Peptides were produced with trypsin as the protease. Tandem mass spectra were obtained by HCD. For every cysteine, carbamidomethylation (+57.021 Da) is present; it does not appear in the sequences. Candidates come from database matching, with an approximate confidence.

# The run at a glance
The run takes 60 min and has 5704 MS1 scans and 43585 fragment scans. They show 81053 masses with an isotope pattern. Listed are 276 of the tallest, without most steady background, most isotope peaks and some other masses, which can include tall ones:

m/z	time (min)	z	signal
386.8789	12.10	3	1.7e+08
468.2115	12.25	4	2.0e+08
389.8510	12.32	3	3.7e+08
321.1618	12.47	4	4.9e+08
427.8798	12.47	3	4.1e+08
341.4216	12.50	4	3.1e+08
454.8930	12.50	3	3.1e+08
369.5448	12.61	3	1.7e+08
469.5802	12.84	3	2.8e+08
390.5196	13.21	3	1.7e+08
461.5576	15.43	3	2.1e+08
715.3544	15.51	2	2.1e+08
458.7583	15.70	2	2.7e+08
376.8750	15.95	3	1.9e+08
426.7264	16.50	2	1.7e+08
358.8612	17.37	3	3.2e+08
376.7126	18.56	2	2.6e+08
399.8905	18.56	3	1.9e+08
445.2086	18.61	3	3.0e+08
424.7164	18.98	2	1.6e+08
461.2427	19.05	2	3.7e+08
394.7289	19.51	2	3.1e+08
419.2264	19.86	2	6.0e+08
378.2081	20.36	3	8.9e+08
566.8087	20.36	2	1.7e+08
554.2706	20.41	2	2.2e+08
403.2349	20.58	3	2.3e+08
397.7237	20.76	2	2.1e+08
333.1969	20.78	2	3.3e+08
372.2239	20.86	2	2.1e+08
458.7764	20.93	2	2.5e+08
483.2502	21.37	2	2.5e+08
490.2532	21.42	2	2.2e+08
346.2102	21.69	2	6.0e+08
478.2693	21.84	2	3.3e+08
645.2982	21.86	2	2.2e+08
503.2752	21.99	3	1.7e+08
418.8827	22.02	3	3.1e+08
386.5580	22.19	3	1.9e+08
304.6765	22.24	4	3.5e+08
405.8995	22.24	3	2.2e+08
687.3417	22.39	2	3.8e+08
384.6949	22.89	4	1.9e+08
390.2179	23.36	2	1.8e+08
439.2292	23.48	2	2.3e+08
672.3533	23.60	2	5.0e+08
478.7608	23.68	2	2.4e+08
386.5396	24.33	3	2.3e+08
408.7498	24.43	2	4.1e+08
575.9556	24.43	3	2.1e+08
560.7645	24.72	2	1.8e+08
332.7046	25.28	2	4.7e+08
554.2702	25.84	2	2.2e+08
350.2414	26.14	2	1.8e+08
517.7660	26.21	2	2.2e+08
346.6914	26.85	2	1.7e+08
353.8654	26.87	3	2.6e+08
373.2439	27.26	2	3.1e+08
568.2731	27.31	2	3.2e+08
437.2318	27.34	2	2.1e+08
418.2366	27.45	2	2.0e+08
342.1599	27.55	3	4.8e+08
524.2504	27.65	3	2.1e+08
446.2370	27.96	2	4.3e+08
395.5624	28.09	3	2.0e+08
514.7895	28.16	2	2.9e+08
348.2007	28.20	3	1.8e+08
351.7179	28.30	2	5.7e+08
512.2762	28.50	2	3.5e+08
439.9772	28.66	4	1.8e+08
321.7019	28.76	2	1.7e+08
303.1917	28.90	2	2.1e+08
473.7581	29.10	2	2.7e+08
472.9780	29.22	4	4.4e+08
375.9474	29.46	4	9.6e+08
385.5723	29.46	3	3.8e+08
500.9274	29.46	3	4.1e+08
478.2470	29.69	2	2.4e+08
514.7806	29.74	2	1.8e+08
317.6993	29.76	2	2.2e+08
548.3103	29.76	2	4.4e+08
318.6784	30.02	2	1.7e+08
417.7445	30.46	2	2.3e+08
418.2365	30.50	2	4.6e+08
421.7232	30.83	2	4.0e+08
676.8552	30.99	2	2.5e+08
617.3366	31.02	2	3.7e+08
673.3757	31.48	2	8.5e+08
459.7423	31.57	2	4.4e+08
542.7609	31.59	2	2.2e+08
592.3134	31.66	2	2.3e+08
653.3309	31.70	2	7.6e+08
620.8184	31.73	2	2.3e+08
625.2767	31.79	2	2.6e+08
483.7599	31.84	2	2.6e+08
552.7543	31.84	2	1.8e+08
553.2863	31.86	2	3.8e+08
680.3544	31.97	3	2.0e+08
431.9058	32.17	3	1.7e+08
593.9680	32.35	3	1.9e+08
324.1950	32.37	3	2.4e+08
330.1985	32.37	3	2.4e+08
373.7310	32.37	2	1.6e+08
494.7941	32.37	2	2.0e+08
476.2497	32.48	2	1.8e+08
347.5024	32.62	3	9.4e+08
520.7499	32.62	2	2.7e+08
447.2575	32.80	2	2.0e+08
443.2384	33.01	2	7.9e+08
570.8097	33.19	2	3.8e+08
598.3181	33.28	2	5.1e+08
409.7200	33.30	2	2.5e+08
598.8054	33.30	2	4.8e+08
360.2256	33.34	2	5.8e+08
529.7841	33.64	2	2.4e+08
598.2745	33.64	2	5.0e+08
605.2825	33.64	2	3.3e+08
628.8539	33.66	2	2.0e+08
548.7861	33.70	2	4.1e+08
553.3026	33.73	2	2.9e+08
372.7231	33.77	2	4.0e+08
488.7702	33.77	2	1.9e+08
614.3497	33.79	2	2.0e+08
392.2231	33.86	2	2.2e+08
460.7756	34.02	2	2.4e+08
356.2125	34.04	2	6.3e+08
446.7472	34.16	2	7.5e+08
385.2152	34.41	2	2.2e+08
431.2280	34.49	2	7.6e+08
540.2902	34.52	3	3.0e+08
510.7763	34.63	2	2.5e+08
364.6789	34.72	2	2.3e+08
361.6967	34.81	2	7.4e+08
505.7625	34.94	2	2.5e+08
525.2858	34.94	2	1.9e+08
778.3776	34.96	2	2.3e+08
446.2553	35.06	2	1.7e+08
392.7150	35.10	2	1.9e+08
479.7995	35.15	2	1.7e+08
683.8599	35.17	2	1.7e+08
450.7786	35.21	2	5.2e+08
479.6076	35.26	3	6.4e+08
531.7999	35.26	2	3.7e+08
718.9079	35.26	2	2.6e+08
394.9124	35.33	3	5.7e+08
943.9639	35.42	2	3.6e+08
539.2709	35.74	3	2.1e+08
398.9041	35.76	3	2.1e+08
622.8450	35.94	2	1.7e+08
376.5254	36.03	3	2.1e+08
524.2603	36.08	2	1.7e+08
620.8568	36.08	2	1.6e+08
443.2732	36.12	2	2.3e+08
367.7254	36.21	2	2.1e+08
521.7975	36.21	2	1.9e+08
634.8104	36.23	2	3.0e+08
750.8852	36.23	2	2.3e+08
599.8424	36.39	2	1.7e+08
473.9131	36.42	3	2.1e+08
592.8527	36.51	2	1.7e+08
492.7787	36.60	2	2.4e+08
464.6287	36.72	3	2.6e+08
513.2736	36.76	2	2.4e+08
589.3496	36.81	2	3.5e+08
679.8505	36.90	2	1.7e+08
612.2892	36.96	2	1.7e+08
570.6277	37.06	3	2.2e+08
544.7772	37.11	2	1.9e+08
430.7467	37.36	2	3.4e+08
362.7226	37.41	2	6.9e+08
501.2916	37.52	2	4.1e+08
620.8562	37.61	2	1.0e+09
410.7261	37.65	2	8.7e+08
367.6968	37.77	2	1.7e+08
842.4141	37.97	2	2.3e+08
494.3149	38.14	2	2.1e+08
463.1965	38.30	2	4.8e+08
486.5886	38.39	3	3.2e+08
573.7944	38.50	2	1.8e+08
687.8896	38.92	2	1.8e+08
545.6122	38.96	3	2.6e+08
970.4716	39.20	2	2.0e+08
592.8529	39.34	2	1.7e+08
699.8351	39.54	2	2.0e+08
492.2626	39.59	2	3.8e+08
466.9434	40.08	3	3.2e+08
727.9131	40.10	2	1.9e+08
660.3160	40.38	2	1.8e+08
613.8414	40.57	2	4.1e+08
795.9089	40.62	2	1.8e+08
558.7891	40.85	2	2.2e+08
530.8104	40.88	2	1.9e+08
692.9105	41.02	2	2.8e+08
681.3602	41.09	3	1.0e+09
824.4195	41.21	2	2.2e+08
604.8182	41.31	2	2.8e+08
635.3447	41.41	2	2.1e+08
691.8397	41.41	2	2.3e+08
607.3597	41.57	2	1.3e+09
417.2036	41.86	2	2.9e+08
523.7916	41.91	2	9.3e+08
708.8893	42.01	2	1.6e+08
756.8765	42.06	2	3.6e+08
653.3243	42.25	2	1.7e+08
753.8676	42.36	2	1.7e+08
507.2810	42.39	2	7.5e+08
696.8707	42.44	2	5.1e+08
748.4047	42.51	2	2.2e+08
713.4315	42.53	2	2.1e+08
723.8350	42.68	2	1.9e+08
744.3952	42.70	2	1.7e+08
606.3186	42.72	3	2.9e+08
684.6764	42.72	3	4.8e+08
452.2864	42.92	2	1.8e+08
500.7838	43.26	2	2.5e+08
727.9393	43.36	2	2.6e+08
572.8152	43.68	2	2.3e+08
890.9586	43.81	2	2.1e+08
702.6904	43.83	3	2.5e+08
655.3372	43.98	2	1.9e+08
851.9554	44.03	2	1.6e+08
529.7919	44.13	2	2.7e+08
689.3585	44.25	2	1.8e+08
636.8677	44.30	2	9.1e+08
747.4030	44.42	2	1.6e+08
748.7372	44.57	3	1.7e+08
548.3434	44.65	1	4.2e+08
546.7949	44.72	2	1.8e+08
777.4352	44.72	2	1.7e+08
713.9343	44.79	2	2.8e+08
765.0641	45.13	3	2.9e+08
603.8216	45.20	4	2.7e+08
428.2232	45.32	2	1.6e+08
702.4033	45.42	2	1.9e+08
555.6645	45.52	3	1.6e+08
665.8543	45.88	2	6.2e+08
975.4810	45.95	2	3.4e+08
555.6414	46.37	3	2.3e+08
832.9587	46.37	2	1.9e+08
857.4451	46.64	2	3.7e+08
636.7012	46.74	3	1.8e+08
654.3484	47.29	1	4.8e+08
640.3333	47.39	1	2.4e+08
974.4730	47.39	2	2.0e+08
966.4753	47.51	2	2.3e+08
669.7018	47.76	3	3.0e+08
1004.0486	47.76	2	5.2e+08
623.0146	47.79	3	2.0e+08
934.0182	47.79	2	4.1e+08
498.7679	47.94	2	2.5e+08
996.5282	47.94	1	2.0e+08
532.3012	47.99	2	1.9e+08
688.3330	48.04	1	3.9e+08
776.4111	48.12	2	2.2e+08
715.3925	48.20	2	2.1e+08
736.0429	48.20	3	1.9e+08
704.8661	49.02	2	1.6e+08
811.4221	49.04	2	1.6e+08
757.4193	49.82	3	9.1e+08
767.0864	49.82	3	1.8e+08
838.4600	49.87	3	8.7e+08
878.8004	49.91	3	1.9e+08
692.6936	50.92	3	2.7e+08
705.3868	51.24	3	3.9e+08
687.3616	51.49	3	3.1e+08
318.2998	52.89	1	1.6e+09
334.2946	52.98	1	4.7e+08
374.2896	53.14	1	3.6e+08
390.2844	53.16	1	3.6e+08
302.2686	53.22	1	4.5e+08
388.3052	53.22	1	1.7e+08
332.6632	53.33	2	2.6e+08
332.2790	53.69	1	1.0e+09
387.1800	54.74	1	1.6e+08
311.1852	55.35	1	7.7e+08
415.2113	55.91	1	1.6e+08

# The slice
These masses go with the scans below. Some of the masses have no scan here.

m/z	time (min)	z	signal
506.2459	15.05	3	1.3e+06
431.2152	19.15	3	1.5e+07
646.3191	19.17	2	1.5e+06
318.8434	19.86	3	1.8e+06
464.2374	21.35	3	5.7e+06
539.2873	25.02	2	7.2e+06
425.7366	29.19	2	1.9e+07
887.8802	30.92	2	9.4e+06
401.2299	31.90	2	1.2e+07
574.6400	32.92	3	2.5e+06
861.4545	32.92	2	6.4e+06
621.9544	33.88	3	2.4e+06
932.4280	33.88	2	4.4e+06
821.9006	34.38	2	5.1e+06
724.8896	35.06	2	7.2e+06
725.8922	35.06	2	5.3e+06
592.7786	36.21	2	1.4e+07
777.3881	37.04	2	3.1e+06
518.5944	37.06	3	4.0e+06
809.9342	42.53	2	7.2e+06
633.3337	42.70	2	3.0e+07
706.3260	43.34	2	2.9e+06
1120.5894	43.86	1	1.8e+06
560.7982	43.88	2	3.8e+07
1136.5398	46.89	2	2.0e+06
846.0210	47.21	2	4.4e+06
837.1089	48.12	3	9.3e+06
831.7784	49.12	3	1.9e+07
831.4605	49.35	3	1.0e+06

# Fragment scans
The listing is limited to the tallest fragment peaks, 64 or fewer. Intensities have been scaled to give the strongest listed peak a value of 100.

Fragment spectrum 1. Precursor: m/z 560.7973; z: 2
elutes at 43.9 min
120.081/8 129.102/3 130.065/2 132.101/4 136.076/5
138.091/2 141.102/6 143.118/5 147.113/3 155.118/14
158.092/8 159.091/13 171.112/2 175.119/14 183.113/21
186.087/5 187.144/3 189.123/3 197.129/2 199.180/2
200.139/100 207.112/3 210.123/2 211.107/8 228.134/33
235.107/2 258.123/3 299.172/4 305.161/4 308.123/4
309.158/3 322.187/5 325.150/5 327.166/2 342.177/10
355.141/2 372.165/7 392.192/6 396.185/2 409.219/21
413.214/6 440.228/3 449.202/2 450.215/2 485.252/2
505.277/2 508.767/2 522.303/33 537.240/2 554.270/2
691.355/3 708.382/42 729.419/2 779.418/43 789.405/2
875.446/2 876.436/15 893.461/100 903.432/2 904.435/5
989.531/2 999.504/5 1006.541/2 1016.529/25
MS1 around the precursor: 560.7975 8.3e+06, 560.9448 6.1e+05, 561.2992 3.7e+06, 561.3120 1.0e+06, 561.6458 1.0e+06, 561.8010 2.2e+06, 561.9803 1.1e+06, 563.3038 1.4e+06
Interpretation: NLNAWLSFR (secure)
Peaks accounted for:
y1 175.119
y2 322.187
y3 409.219
y4 522.303
y5 708.382
y6 779.418
y7 893.461
y8 1006.541
b2 228.134
b3 342.177
b4 413.214
y1-NH3 158.092
y2-NH3 305.161
y3-NH3 392.192
y4-NH3 505.277
y5-NH3 691.355
y7-H2O 875.446
y7-NH3 876.436
b2-H2O 210.123
b2-NH3 211.107
b3-NH3 325.150
b4-NH3 396.185
a2 200.139
internal NA 186.087
internal SF-CO 207.112
internal SF 235.107
internal AW 258.123
internal LNA 299.172
internal NAW 372.165
internal LNAW 485.252
imm. F 120.081
imm. W 159.091

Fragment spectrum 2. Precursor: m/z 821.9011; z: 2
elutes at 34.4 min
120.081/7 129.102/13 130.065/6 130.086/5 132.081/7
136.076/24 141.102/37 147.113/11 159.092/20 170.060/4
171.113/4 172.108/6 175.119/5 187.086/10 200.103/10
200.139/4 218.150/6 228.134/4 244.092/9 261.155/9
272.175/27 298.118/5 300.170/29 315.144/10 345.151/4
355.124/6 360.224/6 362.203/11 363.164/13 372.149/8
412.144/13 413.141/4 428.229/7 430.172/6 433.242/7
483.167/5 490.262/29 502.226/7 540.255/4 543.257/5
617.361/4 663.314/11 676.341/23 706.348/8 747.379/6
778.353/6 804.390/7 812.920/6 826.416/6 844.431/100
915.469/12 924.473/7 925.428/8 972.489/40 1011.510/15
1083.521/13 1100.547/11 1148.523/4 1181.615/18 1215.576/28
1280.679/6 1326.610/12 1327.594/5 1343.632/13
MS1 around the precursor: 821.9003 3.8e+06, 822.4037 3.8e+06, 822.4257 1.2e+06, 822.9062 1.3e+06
Interpretation: LWQDQGAPAWGAGSAK (secure)
Peaks accounted for:
y1 147.113
y2 218.150
y4 362.203
y5 433.242
y6 490.262
y7 676.341
y8 747.379
y9 844.431
y10 915.469
y11 972.489
y12 1100.547
y13 1215.576
y14 1343.632
b2 300.170
b3 428.229
b4 543.257
y1-H2O 129.102
y1-NH3 130.086
y2-H2O 200.139
y9-H2O 826.416
y12-NH3 1083.521
y14-NH3 1326.610
y14-H2O(2+) 663.314
a2 272.175
internal QD 244.092
internal WQ 315.144
internal QDQ 372.149
internal WQD 430.172
internal PAWGAG 540.255
imm. W 159.092

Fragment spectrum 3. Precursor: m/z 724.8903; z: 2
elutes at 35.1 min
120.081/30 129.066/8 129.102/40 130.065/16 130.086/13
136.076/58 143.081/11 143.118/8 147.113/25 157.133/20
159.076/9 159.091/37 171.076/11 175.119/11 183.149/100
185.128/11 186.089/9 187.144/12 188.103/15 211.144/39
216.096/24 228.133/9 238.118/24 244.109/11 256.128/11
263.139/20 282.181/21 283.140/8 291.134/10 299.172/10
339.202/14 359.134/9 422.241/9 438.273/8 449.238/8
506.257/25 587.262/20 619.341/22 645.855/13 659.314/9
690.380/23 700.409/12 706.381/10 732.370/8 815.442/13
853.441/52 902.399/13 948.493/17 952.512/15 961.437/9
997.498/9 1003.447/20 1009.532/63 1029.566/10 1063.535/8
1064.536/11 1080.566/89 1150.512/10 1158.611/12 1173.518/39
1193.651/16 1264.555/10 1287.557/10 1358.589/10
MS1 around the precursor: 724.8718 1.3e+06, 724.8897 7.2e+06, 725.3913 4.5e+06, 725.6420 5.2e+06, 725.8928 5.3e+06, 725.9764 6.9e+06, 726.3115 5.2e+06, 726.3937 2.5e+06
Interpretation: GTPIAGVYALGNTSK (secure)
Peaks accounted for:
y1 147.113
y4 449.238
y5 506.257
y6 619.341
y7 690.380
y8 853.441
y9 952.512
y10 1009.532
y11 1080.566
y12 1193.651
y13(2+) 645.855
b2 159.076
b3 256.128
y1-H2O 129.102
y1-NH3 130.086
y11-NH3 1063.535
b3-H2O 238.118
b5-H2O 422.241
a3 228.133
internal PIA 282.181
internal PIAG 339.202
internal PIAGV 438.273
imm. Y 136.076

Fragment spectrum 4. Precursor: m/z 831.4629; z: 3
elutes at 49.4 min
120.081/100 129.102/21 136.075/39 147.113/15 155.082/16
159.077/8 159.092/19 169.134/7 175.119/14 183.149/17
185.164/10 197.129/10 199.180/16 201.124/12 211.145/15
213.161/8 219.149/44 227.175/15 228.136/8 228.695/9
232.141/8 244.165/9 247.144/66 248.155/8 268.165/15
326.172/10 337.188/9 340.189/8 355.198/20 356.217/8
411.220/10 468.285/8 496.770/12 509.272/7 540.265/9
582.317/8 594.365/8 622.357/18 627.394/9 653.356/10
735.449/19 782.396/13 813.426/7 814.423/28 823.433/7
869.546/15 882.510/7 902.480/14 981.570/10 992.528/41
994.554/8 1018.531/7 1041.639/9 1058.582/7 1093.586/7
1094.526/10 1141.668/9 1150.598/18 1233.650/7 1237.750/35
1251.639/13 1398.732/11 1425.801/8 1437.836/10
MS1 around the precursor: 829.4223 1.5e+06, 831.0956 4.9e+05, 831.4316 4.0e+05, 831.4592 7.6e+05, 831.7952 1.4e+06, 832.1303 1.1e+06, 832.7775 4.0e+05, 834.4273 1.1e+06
Interpretation: FVIPGISPGIIFTGTPIEIEYTK (secure)
Peaks accounted for:
y1 147.113
y3 411.220
y4 540.265
y5 653.356
y6 782.396
y8 992.528
y8(2+) 496.770
y9 1093.586
y10 1150.598
y11 1251.639
y12 1398.732
y19(2+) 1018.531
b2 247.144
b6 627.394
b10 981.570
y1-H2O 129.102
y11-H2O 1233.650
y20-NH3(2+) 1058.582
a2 219.149
internal PG 155.082
internal TG 159.077
internal IP-CO 183.149
internal VI-CO 185.164
internal II-CO 199.180
internal IS 201.124
internal IP 211.145
internal VI 213.161
internal II 227.175
internal IPG 268.165
internal PIE 340.189
internal PGIS 355.198
internal IEI 356.217
internal PGISPG 509.272
internal PIEIE 582.317
imm. F 120.081
imm. Y 136.075

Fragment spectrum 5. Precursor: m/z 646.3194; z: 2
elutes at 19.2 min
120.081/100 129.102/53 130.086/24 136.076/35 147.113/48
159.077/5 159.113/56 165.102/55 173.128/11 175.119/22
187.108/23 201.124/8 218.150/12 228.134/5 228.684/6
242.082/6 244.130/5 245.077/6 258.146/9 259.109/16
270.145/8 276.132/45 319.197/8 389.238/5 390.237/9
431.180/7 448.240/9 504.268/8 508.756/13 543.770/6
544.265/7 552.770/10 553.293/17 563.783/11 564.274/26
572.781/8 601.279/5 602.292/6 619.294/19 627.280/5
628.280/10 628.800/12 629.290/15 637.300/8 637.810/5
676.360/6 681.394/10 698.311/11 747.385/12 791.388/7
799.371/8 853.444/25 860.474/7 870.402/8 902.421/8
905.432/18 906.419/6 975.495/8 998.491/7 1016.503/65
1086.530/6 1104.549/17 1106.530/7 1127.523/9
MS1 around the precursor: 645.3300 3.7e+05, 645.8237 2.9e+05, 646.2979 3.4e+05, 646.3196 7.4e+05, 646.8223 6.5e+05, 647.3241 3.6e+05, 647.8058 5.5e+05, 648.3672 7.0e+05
Interpretation: FQYGDKYATAK (secure)
Peaks accounted for:
y1 147.113
y2 218.150
y3 319.197
y4 390.237
y5 553.293
y6 681.394
y8 853.444
y9 1016.503
y9(2+) 508.756
y10(2+) 572.781
b2 276.132
y1-H2O 129.102
y1-NH3 130.086
y2-NH3 201.124
y9-H2O 998.491
y10-H2O(2+) 563.783
y10-NH3(2+) 564.274
b2-NH3 259.109
b10-H2O 1127.523
precursor-NH3(2+) 637.810
internal DK 244.130
imm. F 120.081
imm. Y 136.076

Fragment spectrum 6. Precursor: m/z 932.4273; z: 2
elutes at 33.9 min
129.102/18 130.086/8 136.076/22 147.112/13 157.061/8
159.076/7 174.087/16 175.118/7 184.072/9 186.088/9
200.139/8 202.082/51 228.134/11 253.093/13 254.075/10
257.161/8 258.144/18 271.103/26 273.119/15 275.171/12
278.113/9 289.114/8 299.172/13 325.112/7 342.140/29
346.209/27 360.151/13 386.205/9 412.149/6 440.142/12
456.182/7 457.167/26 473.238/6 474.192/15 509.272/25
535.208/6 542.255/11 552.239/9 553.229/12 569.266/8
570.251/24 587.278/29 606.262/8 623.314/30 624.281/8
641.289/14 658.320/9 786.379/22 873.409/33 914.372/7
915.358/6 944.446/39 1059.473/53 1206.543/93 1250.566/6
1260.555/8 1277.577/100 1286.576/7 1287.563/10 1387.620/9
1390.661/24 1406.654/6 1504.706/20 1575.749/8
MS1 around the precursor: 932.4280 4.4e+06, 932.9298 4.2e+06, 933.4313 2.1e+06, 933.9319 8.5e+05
Interpretation: NSSANLAFDASYNYAQK (secure)
Peaks accounted for:
y1 147.112
y2 275.171
y3 346.209
y4 509.272
y5 623.314
y6 786.379
y7 873.409
y8 944.446
y9 1059.473
y10 1206.543
y11 1277.577
y12 1390.661
y13 1504.706
y14 1575.749
b2 202.082
b3 289.114
b4 360.151
b5 474.192
b6 587.278
b7 658.320
y1-H2O 129.102
y1-NH3 130.086
y2-H2O 257.161
y2-NH3 258.144
y11-NH3 1260.555
b2-H2O 184.072
b3-H2O 271.103
b4-H2O 342.140
b5-H2O 456.182
b5-NH3 457.167
b6-H2O 569.266
b6-NH3 570.251
b7-NH3 641.289
a2 174.087
internal SA 159.076
internal AN 186.088
internal NL-CO 200.139
internal NL 228.134
internal SAN 273.119
internal YN 278.113
internal ANL 299.172
internal SANL 386.205
imm. Y 136.076

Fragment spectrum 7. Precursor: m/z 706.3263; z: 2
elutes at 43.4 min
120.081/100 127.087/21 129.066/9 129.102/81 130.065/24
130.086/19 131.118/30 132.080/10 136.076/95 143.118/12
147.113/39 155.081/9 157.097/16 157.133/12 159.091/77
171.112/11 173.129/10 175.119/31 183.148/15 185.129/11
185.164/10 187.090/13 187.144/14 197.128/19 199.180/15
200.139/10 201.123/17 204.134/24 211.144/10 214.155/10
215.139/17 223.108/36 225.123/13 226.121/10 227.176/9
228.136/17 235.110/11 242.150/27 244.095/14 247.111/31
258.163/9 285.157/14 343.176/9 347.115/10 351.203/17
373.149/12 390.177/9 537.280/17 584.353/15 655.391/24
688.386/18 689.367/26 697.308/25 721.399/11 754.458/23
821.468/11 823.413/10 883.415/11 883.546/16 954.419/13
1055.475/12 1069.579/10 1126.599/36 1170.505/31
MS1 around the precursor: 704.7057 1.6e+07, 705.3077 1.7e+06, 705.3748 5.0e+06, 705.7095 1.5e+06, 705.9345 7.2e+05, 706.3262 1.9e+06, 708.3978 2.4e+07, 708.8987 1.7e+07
Interpretation: IQDTAWCWFGK (uncertain) / LQDTAWCWFGK (uncertain)
These differ only by I and L, which have the same mass.
Peaks accounted for, assuming the first:
y1 147.113
y2 204.134
y3 351.203
y4 537.280
y5 697.308
y7 954.419
y8 1055.475
y9 1170.505
b2 242.150
y1-H2O 129.102
y1-NH3 130.086
b2-NH3 225.123
a2 214.155
imm. F 120.081
imm. W 159.091

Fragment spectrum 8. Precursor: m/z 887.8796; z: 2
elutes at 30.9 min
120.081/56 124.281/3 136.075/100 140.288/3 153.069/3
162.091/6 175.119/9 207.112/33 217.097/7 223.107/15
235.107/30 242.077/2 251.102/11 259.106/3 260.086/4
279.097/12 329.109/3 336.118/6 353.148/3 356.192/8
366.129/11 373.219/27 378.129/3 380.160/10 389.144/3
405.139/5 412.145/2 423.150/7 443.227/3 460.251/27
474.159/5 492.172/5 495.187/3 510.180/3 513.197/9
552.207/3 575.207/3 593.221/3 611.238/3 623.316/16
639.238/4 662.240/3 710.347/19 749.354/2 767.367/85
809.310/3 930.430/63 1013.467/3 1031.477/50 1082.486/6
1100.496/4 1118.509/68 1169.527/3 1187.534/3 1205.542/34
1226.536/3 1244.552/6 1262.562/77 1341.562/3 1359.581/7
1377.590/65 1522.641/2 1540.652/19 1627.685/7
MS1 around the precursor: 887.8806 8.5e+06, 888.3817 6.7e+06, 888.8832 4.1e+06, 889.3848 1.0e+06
Interpretation: FSYDGSSTYGSYSPTR (secure)
Peaks accounted for:
y1 175.119
y3 373.219
y4 460.251
y5 623.316
y6 710.347
y7 767.367
y8 930.430
y9 1031.477
y10 1118.509
y11 1205.542
y12 1262.562
y13 1377.590
y14 1540.652
y15 1627.685
b2 235.107
b4 513.197
y3-NH3 356.192
y4-NH3 443.227
y7-H2O 749.354
y9-H2O 1013.467
y10-H2O 1100.496
y11-H2O 1187.534
y12-H2O 1244.552
y13-H2O 1359.581
y14-H2O 1522.641
b2-H2O 217.097
b3-H2O 380.160
b4-H2O 495.187
b5-H2O 552.207
b6-H2O 639.238
a2 207.112
internal SY-CO 223.107
internal DGS-H2O 242.077
internal SY 251.102
internal DGS 260.086
internal YD 279.097
internal YDG 336.118
internal SYD 366.129
internal SYDG 423.150
imm. F 120.081
imm. Y 136.075

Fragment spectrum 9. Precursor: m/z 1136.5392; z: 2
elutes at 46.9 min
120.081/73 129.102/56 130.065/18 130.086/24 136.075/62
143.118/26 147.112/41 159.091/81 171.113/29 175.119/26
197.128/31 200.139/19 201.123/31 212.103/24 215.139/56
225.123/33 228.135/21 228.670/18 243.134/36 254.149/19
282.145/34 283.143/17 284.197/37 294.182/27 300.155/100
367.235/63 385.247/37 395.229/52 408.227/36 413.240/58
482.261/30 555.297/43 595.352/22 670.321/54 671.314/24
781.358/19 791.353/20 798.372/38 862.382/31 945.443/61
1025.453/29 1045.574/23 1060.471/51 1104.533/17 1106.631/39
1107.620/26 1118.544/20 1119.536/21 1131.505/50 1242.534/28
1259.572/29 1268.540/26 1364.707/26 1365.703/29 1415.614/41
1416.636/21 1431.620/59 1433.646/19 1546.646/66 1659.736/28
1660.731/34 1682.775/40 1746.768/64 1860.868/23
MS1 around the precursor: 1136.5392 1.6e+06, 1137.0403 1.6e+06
Interpretation: EIGLLSLDGDQADFQDFNFK (secure)
Peaks accounted for:
y1 147.112
y2 294.182
y3 408.227
y4 555.297
y5 670.321
y6 798.372
y7 945.443
y8 1060.471
y9 1131.505
y10 1259.572
y12 1431.620
y13 1546.646
y14 1659.736
y15 1746.768
b2 243.134
b3 300.155
b4 413.240
y1-H2O 129.102
y1-NH3 130.086
y6-NH3 781.358
y10-NH3 1242.534
b2-H2O 225.123
b3-H2O 282.145
b4-H2O 395.229
b6-H2O 595.352
a2 215.139
a4 385.247
internal IG-CO 143.118
internal IG 171.113
internal LS 201.123
internal IGL 284.197
imm. F 120.081
y14 M+1 1660.731

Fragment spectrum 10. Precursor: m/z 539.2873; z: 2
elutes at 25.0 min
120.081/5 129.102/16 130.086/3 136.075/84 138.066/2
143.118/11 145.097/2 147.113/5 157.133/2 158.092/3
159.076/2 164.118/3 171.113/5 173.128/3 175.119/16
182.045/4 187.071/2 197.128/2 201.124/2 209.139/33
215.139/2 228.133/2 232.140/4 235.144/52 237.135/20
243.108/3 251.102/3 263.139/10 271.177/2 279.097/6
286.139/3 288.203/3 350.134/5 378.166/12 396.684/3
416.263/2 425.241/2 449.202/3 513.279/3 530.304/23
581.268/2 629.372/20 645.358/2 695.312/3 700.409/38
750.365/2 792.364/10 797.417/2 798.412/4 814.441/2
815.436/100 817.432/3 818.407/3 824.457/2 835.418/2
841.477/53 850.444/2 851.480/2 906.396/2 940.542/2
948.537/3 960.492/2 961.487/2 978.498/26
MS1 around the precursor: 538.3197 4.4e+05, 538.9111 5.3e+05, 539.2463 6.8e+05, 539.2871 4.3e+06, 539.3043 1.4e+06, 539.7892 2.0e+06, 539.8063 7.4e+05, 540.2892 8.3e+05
Interpretation: VYDAVNQIR (secure)
Peaks accounted for:
y1 175.119
y2 288.203
y3 416.263
y4 530.304
y5 629.372
y6 700.409
y7 815.436
y8 978.498
b2 263.139
b3 378.166
b4 449.202
y1-NH3 158.092
y2-NH3 271.177
y4-NH3 513.279
y7-NH3 798.412
y8-H2O 960.492
a2 235.144
internal AV-CO 143.118
internal DA-CO 159.076
internal AV 171.113
internal DA 187.071
internal NQ 243.108
internal YD-CO 251.102
internal YD 279.097
internal DAV 286.139
internal YDA 350.134
imm. Y 136.075

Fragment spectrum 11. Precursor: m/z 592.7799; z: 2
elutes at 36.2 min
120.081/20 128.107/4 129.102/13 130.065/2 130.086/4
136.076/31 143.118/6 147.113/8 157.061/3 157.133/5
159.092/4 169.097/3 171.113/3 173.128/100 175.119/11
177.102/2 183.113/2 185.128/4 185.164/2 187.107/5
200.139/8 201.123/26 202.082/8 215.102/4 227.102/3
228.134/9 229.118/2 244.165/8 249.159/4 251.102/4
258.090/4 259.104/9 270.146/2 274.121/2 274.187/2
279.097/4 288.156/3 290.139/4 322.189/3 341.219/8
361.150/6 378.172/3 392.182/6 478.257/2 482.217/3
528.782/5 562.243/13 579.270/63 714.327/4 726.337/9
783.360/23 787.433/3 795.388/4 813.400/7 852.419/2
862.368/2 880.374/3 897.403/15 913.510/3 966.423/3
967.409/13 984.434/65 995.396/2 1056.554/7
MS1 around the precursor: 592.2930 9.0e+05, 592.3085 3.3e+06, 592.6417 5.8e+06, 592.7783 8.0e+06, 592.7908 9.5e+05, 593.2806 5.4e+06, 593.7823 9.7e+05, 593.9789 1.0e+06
Interpretation: SISNGFPCFR (secure)
Peaks accounted for:
y1 175.119
y2 322.189
y3 482.217
y4 579.270
y5 726.337
y6 783.360
y6(2+) 392.182
y7 897.403
y8 984.434
b2 201.123
b3 288.156
y4-NH3 562.243
y7-NH3 880.374
y8-H2O 966.423
y8-NH3 967.409
b2-H2O 183.113
b3-H2O 270.146
a2 173.128
internal SN 202.082
internal PC 258.090
internal SNG 259.104
imm. F 120.081

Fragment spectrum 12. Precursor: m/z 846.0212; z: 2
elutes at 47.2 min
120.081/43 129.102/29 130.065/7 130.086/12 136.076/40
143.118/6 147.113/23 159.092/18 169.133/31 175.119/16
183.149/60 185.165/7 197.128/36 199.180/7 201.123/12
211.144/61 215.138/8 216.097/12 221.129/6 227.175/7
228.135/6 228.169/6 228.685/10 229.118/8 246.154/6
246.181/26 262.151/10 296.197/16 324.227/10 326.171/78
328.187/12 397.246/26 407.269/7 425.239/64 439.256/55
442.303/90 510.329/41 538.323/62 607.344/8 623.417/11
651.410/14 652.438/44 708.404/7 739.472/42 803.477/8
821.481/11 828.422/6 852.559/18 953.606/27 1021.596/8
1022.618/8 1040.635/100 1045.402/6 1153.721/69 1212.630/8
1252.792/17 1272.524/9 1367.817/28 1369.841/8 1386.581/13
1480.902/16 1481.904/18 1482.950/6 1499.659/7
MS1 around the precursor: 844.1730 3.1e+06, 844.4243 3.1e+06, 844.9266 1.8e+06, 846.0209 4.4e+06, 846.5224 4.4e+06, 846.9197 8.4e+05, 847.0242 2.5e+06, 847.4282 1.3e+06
Interpretation: LPLDVISTLSPLPVVK (uncertain) / LPLDVISTISPLPVVK (uncertain)
These differ only by I and L, which have the same mass.
Peaks accounted for, assuming the first:
y1 147.113
y2 246.181
y4 442.303
y6 652.438
y7 739.472
y8 852.559
y9 953.606
y10 1040.635
y11 1153.721
y12 1252.792
y13 1367.817
y14 1480.902
b2 211.144
b3 324.227
b4 439.256
b5 538.323
b6 651.410
y1-H2O 129.102
y1-NH3 130.086
y2-H2O 228.169
y10-H2O 1022.618
b8-H2O 821.481
b10-H2O 1021.596
a2 183.149
a5 510.329
a6 623.417
internal PV-CO 169.133
internal PV 197.128
internal IS 201.123
internal TL 215.138
internal LD 229.118
internal PVV 296.197
internal PLD 326.171
internal LDV 328.187
internal PLPV 407.269
internal PLDV 425.239
y14 M+1 1481.904

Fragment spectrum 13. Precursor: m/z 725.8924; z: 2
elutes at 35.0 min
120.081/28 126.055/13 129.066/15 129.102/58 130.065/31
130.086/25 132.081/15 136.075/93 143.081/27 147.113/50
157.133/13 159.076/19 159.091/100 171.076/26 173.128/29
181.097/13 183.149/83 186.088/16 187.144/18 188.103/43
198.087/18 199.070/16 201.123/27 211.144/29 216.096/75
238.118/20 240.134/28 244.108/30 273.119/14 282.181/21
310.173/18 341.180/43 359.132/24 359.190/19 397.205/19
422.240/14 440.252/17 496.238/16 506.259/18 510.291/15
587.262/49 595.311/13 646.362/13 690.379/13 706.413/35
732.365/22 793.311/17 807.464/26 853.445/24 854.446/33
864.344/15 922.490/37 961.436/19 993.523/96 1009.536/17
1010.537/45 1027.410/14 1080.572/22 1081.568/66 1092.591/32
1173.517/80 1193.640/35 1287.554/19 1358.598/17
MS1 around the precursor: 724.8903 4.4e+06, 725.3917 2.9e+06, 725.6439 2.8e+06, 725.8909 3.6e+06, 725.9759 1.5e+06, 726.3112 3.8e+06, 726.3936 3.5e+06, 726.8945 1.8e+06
Interpretation: GTPIAGVYALGNTSK as its M+2 isotope (secure)
Peaks accounted for:
y1 147.113
y5 506.259
y7 690.379
y8 853.445
y10 1009.536
y11 1080.572
b2 159.076
b5 440.252
y1-H2O 129.102
y1-NH3 130.086
b3-H2O 238.118
b5-H2O 422.240
imm. Y 136.075
y8 M+1 854.446
y10 M+1 1010.537
y11 M+1 1081.568

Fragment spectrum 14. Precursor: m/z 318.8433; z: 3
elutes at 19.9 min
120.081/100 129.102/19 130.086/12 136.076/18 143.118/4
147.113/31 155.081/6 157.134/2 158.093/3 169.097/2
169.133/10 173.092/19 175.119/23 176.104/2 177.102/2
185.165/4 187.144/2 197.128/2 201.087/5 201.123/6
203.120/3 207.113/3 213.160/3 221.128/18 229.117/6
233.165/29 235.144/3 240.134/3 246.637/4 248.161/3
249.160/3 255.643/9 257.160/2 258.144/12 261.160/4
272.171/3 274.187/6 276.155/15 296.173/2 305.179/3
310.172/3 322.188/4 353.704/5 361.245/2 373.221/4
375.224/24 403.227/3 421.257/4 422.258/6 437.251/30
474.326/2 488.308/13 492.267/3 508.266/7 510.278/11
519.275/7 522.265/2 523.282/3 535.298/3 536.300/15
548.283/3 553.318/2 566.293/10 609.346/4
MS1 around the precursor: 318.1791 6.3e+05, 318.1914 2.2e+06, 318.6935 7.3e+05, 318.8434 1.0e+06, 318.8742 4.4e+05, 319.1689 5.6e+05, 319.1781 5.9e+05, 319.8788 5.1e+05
Interpretation: TFPVHTPR (secure)
Peaks accounted for:
y1 175.119
y2 272.171
y3 373.221
y4 510.278
y4(2+) 255.643
y5 609.346
y5(2+) 305.179
y6(2+) 353.704
y1-NH3 158.093
y4-H2O 492.267
y4-H2O(2+) 246.637
y5-H2O(2+) 296.173
a2 221.128
imm. F 120.081

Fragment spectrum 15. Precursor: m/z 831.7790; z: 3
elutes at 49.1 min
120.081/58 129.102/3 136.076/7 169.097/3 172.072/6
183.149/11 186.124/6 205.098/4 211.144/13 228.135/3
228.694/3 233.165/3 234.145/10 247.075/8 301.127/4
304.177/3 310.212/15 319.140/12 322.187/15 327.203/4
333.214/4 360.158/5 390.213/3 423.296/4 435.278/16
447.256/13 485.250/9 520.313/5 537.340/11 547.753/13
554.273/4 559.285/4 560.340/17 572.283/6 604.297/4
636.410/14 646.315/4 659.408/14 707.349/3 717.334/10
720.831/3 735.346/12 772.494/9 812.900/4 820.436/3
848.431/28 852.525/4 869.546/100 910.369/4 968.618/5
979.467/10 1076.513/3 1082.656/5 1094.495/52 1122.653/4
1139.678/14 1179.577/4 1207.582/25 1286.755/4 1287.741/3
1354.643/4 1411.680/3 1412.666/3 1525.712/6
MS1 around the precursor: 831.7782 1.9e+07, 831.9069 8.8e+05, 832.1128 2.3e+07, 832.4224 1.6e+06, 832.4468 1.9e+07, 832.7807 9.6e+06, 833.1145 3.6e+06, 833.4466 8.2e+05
Interpretation: ALHYSYLMDLFGNVPLVLNVSK (secure)
Peaks accounted for:
y2 234.145
y3 333.214
y4 447.256
y5 560.340
y6 659.408
y7 772.494
y8 869.546
y8(2+) 435.278
y9 968.618
y10 1082.656
y11 1139.678
y12 1286.755
b3 322.187
b4 485.250
b5 572.283
b6 735.346
b7 848.431
b8 979.467
b9 1094.495
b9(2+) 547.753
b10 1207.582
b10(2+) 604.297
b11 1354.643
b12 1411.680
b13 1525.712
b14(2+) 812.900
y1-H2O 129.102
y8-NH3 852.525
y11-NH3 1122.653
b3-H2O 304.177
b5-H2O 554.273
b6-H2O 717.334
a6 707.349
a7 820.436
internal GN 172.072
internal PL-CO 183.149
internal FG 205.098
internal PL 211.144
internal LN 228.135
internal MD 247.075
internal HY 301.127
internal VPL 310.212
internal FGN 319.140
internal VLN 327.203
internal LMD 360.158
internal PLVL 423.296
internal PLVLN 537.340
internal PLVLNV 636.410
imm. F 120.081
imm. Y 136.076

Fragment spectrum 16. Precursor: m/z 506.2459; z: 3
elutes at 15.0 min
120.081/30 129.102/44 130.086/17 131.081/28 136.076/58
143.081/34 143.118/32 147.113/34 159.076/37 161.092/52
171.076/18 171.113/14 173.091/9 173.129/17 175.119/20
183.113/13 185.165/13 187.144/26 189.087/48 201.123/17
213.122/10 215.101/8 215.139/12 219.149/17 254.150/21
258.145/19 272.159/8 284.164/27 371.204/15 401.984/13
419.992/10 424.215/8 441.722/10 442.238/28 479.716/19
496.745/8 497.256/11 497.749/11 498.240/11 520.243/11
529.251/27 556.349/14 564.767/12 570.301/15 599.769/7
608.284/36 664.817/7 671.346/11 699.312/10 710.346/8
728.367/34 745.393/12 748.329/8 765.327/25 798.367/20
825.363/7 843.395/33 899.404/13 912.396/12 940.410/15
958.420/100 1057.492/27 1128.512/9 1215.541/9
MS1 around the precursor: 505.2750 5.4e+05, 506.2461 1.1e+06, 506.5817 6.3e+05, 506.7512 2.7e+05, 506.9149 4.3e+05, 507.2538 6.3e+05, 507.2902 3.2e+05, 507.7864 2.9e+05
Interpretation: STISAVDDGTQASHK (secure)
Peaks accounted for:
y1 147.113
y3 371.204
y4 442.238
y5 570.301
y6 671.346
y7 728.367
y8 843.395
y9 958.420
y9(2+) 479.716
y10 1057.492
y10(2+) 529.251
y11(2+) 564.767
y12(2+) 608.284
y13(2+) 664.817
b2 189.087
y1-H2O 129.102
y1-NH3 130.086
y9-H2O 940.410
y10-H2O(2+) 520.243
y12-NH3(2+) 599.769
b2-H2O 171.076
b3-H2O 284.164
a2 161.092
internal SA-CO 131.081
internal AV-CO 143.118
internal SA 159.076
internal AV 171.113
internal IS-CO 173.129
internal IS-H2O 183.113
internal TI-CO 187.144
internal IS 201.123
internal VD 215.101
internal TI 215.139
internal ISA-H2O 254.150
internal SAV 258.145
internal ISA 272.159

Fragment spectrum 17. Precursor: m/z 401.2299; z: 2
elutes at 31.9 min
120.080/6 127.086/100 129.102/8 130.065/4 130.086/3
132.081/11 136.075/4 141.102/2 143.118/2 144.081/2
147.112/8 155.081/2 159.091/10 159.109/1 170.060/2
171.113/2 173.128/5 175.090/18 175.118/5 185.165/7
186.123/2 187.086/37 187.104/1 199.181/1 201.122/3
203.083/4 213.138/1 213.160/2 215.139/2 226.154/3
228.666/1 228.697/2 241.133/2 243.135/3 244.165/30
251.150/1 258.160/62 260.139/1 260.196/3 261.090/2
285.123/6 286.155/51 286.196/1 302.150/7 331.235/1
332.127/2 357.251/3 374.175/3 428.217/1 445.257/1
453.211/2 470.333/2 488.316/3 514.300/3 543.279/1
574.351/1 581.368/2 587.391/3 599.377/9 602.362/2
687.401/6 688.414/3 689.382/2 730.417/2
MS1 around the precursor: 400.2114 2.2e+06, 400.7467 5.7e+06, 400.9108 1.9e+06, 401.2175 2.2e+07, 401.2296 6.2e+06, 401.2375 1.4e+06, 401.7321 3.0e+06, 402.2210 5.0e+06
Interpretation: AMELLPK (secure)
Peaks accounted for:
y1 147.112
y2 244.165
y3 357.251
y4 470.333
y5 599.377
y6 730.417
b2 203.083
b3 332.127
y1-H2O 129.102
y1-NH3 130.086
y2-H2O 226.154
y5-H2O 581.368
a2 175.090

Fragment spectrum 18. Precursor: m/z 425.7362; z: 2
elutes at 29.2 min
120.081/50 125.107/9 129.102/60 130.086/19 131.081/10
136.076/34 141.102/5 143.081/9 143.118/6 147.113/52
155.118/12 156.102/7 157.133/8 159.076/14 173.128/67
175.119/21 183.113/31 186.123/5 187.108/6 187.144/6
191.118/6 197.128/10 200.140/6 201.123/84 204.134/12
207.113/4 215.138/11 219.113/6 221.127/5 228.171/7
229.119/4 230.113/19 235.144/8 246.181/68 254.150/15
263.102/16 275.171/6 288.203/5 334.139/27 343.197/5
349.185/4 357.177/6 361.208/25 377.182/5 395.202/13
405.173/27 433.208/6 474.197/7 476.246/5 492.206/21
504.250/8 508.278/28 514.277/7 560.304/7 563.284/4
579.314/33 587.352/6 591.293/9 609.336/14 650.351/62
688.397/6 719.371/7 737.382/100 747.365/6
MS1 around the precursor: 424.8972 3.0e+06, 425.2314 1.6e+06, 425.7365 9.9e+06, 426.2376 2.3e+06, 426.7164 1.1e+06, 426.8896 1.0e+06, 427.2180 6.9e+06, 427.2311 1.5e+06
Interpretation: LSAAFDVK (secure)
Peaks accounted for:
y1 147.113
y2 246.181
y3 361.208
y4 508.278
y5 579.314
y6 650.351
y7 737.382
b2 201.123
b4 343.197
y1-H2O 129.102
y1-NH3 130.086
y2-H2O 228.171
y7-H2O 719.371
b2-H2O 183.113
b3-H2O 254.150
a2 173.128
internal SA-CO 131.081
internal AA 143.081
internal SA 159.076
internal AF-CO 191.118
internal AF 219.113
internal SAA 230.113
internal FD 263.102
internal AFD 334.139
internal SAAF 377.182
internal AFDV 433.208
imm. F 120.081

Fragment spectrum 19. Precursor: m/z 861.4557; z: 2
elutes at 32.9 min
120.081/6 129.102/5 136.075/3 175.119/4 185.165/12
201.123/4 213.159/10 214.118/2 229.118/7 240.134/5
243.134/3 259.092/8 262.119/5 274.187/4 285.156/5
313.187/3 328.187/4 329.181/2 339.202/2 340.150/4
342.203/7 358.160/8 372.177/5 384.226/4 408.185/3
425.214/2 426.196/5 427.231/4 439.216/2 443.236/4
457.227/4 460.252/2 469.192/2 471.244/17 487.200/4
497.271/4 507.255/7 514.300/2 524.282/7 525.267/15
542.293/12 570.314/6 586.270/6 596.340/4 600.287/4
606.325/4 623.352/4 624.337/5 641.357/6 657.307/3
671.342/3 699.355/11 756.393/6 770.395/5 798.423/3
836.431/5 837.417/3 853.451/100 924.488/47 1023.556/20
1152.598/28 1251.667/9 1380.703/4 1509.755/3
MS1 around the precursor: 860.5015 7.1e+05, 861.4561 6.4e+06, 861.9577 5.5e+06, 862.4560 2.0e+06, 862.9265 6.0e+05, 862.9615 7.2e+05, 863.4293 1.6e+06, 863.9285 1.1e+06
Interpretation: VIEEVEVAPPQAGEVR (secure)
Peaks accounted for:
y1 175.119
y2 274.187
y4 460.252
y7 756.393
y8 853.451
y8(2+) 427.231
y9 924.488
y10 1023.556
y11 1152.598
y12 1251.667
y13 1380.703
y14 1509.755
b2 213.159
b3 342.203
b4 471.244
b5 570.314
b6 699.355
b7 798.423
y8-NH3 836.431
a2 185.165
internal EV-CO 201.123
internal EV 229.118
internal IE 243.134
internal EE 259.092
internal VEV 328.187
internal EEV-H2O 340.150
internal EEV 358.160
internal IEE 372.177
internal EVEV 457.227
internal EEVE 487.200

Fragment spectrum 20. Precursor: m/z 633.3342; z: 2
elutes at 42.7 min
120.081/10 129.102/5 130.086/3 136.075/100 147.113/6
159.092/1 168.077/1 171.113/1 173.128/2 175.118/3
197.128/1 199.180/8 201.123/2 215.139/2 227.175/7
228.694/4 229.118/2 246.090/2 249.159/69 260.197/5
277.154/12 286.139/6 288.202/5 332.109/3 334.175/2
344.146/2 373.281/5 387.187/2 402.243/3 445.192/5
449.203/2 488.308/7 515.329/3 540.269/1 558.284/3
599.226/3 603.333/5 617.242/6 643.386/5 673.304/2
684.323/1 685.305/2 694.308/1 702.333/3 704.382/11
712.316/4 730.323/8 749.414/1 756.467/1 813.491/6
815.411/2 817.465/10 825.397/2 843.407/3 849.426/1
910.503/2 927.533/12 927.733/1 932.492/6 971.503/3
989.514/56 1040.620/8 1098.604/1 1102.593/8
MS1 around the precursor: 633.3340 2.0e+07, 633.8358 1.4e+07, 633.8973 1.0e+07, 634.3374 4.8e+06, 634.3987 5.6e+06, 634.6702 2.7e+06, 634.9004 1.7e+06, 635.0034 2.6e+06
Interpretation: YLGDLTDDLLK (secure)
Peaks accounted for:
y1 147.113
y2 260.197
y3 373.281
y4 488.308
y5 603.333
y6 704.382
y7 817.465
y8 932.492
y9 989.514
y10 1102.593
b2 277.154
b3 334.175
b4 449.203
y1-H2O 129.102
y1-NH3 130.086
y9-H2O 971.503
a2 249.159
internal LG 171.113
internal LT-H2O 197.128
internal LL-CO 199.180
internal DL-CO 201.123
internal LT 215.139
internal LL 227.175
internal DL 229.118
internal LGD 286.139
internal TDD 332.109
internal DDL 344.146
internal GDLT 387.187
internal DLTD 445.192
imm. Y 136.075

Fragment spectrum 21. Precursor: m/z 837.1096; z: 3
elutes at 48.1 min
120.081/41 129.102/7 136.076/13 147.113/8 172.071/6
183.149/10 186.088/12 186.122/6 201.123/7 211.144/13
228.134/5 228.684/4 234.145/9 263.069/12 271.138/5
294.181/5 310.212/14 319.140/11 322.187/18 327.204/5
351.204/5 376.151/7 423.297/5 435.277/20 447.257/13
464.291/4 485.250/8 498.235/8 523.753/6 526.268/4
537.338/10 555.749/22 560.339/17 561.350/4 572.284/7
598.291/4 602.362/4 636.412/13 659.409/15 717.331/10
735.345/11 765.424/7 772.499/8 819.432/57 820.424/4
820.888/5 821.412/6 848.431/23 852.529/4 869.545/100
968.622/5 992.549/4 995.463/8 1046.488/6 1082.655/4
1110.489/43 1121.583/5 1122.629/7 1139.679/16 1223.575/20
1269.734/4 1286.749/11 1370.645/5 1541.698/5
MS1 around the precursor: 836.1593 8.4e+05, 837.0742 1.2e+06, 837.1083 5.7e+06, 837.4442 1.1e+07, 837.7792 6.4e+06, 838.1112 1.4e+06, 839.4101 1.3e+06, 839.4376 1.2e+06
Against scan 15, this peptide measures about 15.99 Da heavier. The peaks in common include that scan's y6, y7, y8, y8(2+), y9, y10, y11 and y12. Shifted by that mass, divided by the ion's charge: that scan's b8 to 995.463, b9 to 1110.489, b9(2+) to 555.749, b10 to 1223.575, b11 to 1370.645.
Interpretation: ALHYSYLM(ox)DLFGNVPLVLNVSK (secure)
Peaks accounted for:
y1 147.113
y2 234.145
y4 447.257
y5 560.339
y6 659.409
y7 772.499
y8 869.545
y8(2+) 435.277
y9 968.622
y10 1082.655
y11 1139.679
y12 1286.749
b3 322.187
b4 485.250
b5 572.284
b6 735.345
b7 848.431
b8 995.463
b8(2+) 498.235
b9 1110.489
b9(2+) 555.749
b10 1223.575
b11 1370.645
b13 1541.698
b14(2+) 820.888
y1-H2O 129.102
b6-H2O 717.331
b9-CH4SO 1046.488
internal GN 172.071
internal PL-CO 183.149
internal PL 211.144
internal LN 228.134
internal M(ox)D 263.069
internal GNV 271.138
internal VPL 310.212
internal FGN 319.140
internal VLN 327.204
internal LM(ox)D 376.151
internal PLVL 423.297
internal PLVLN 537.338
imm. F 120.081
imm. Y 136.076

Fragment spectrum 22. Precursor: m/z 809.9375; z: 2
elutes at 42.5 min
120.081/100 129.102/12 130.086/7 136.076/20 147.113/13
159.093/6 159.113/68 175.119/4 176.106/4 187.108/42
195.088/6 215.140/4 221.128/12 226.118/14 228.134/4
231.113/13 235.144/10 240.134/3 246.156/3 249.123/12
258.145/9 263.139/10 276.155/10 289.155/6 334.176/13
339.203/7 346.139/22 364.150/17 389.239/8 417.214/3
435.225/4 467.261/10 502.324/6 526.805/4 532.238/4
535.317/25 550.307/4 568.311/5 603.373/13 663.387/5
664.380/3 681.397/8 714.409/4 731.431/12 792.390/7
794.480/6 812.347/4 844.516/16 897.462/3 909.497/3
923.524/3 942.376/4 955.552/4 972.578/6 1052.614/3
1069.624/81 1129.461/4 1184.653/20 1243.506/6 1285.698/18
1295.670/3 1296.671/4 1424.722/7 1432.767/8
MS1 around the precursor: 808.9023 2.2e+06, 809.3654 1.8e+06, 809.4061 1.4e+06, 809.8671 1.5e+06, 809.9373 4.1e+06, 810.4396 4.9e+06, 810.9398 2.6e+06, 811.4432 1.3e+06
Interpretation: SVFTDPQLQTLIEK (secure)
Peaks accounted for:
y1 147.113
y2 276.155
y3 389.239
y4 502.324
y5 603.373
y6 731.431
y7 844.516
y8 972.578
y9 1069.624
y9(2+) 535.317
y10 1184.653
y11 1285.698
y12 1432.767
b2 187.108
b3 334.176
b4 435.225
y1-H2O 129.102
y1-NH3 130.086
y2-H2O 258.145
y6-NH3 714.409
y8-NH3 955.552
y9-NH3(2+) 526.805
b4-H2O 417.214
b5-H2O 532.238
a2 159.113
internal TL 215.140
internal FT-CO 221.128
internal PQ 226.118
internal FT-H2O 231.113
internal FT 249.123
internal PQL 339.203
internal FTD-H2O 346.139
internal FTD 364.150
internal PQLQ 467.261
internal PQLQT 568.311
internal PQLQTL 681.397
imm. F 120.081

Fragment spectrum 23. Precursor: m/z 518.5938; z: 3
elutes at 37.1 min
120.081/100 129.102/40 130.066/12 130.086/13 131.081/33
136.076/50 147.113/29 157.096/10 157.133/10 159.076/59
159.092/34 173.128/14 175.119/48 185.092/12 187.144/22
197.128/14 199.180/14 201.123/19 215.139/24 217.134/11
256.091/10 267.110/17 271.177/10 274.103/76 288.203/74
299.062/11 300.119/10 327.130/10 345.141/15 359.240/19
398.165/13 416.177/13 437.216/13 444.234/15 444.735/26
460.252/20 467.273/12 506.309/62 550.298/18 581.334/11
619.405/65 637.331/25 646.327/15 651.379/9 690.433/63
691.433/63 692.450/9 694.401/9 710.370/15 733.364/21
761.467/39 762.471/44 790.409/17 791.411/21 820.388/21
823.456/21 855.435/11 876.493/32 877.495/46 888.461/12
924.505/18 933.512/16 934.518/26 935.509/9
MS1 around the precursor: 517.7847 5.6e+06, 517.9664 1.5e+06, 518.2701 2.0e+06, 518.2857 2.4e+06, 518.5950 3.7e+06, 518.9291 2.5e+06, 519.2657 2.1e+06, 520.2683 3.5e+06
Interpretation: HELGLSPSSWGDIR (secure)
Peaks accounted for:
y1 175.119
y2 288.203
y4 460.252
y5 646.327
y6 733.364
y7 820.388
b2 267.110
b4 437.216
b5 550.298
b6 637.331
y2-NH3 271.177
imm. W 159.092

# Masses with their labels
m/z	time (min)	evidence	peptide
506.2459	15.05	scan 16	STISAVDDGTQASHK
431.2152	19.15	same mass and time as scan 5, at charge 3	FQYGDKYATAK
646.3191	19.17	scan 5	FQYGDKYATAK
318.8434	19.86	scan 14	TFPVHTPR
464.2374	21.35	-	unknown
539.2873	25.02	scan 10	VYDAVNQIR
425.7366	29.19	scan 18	LSAAFDVK
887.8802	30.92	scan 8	FSYDGSSTYGSYSPTR
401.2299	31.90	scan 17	AMELLPK
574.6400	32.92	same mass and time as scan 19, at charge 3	VIEEVEVAPPQAGEVR
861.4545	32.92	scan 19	VIEEVEVAPPQAGEVR
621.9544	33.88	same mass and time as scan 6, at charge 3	NSSANLAFDASYNYAQK
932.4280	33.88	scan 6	NSSANLAFDASYNYAQK
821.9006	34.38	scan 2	LWQDQGAPAWGAGSAK
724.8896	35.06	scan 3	GTPIAGVYALGNTSK
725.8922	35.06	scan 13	GTPIAGVYALGNTSK as its M+2 isotope
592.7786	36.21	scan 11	SISNGFPCFR
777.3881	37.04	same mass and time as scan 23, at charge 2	HELGLSPSSWGDIR
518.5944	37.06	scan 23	HELGLSPSSWGDIR
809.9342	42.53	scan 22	SVFTDPQLQTLIEK
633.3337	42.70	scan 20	YLGDLTDDLLK
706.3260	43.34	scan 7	IQDTAWCWFGK (I or L uncertain)
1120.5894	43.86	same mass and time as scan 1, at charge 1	NLNAWLSFR
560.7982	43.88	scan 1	NLNAWLSFR
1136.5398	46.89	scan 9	EIGLLSLDGDQADFQDFNFK
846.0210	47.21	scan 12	LPLDVISTLSPLPVVK (I or L uncertain)
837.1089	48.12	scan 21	ALHYSYLM(ox)DLFGNVPLVLNVSK
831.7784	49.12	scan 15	ALHYSYLMDLFGNVPLVLNVSK
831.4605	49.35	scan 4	FVIPGISPGIIFTGTPIEIEYTK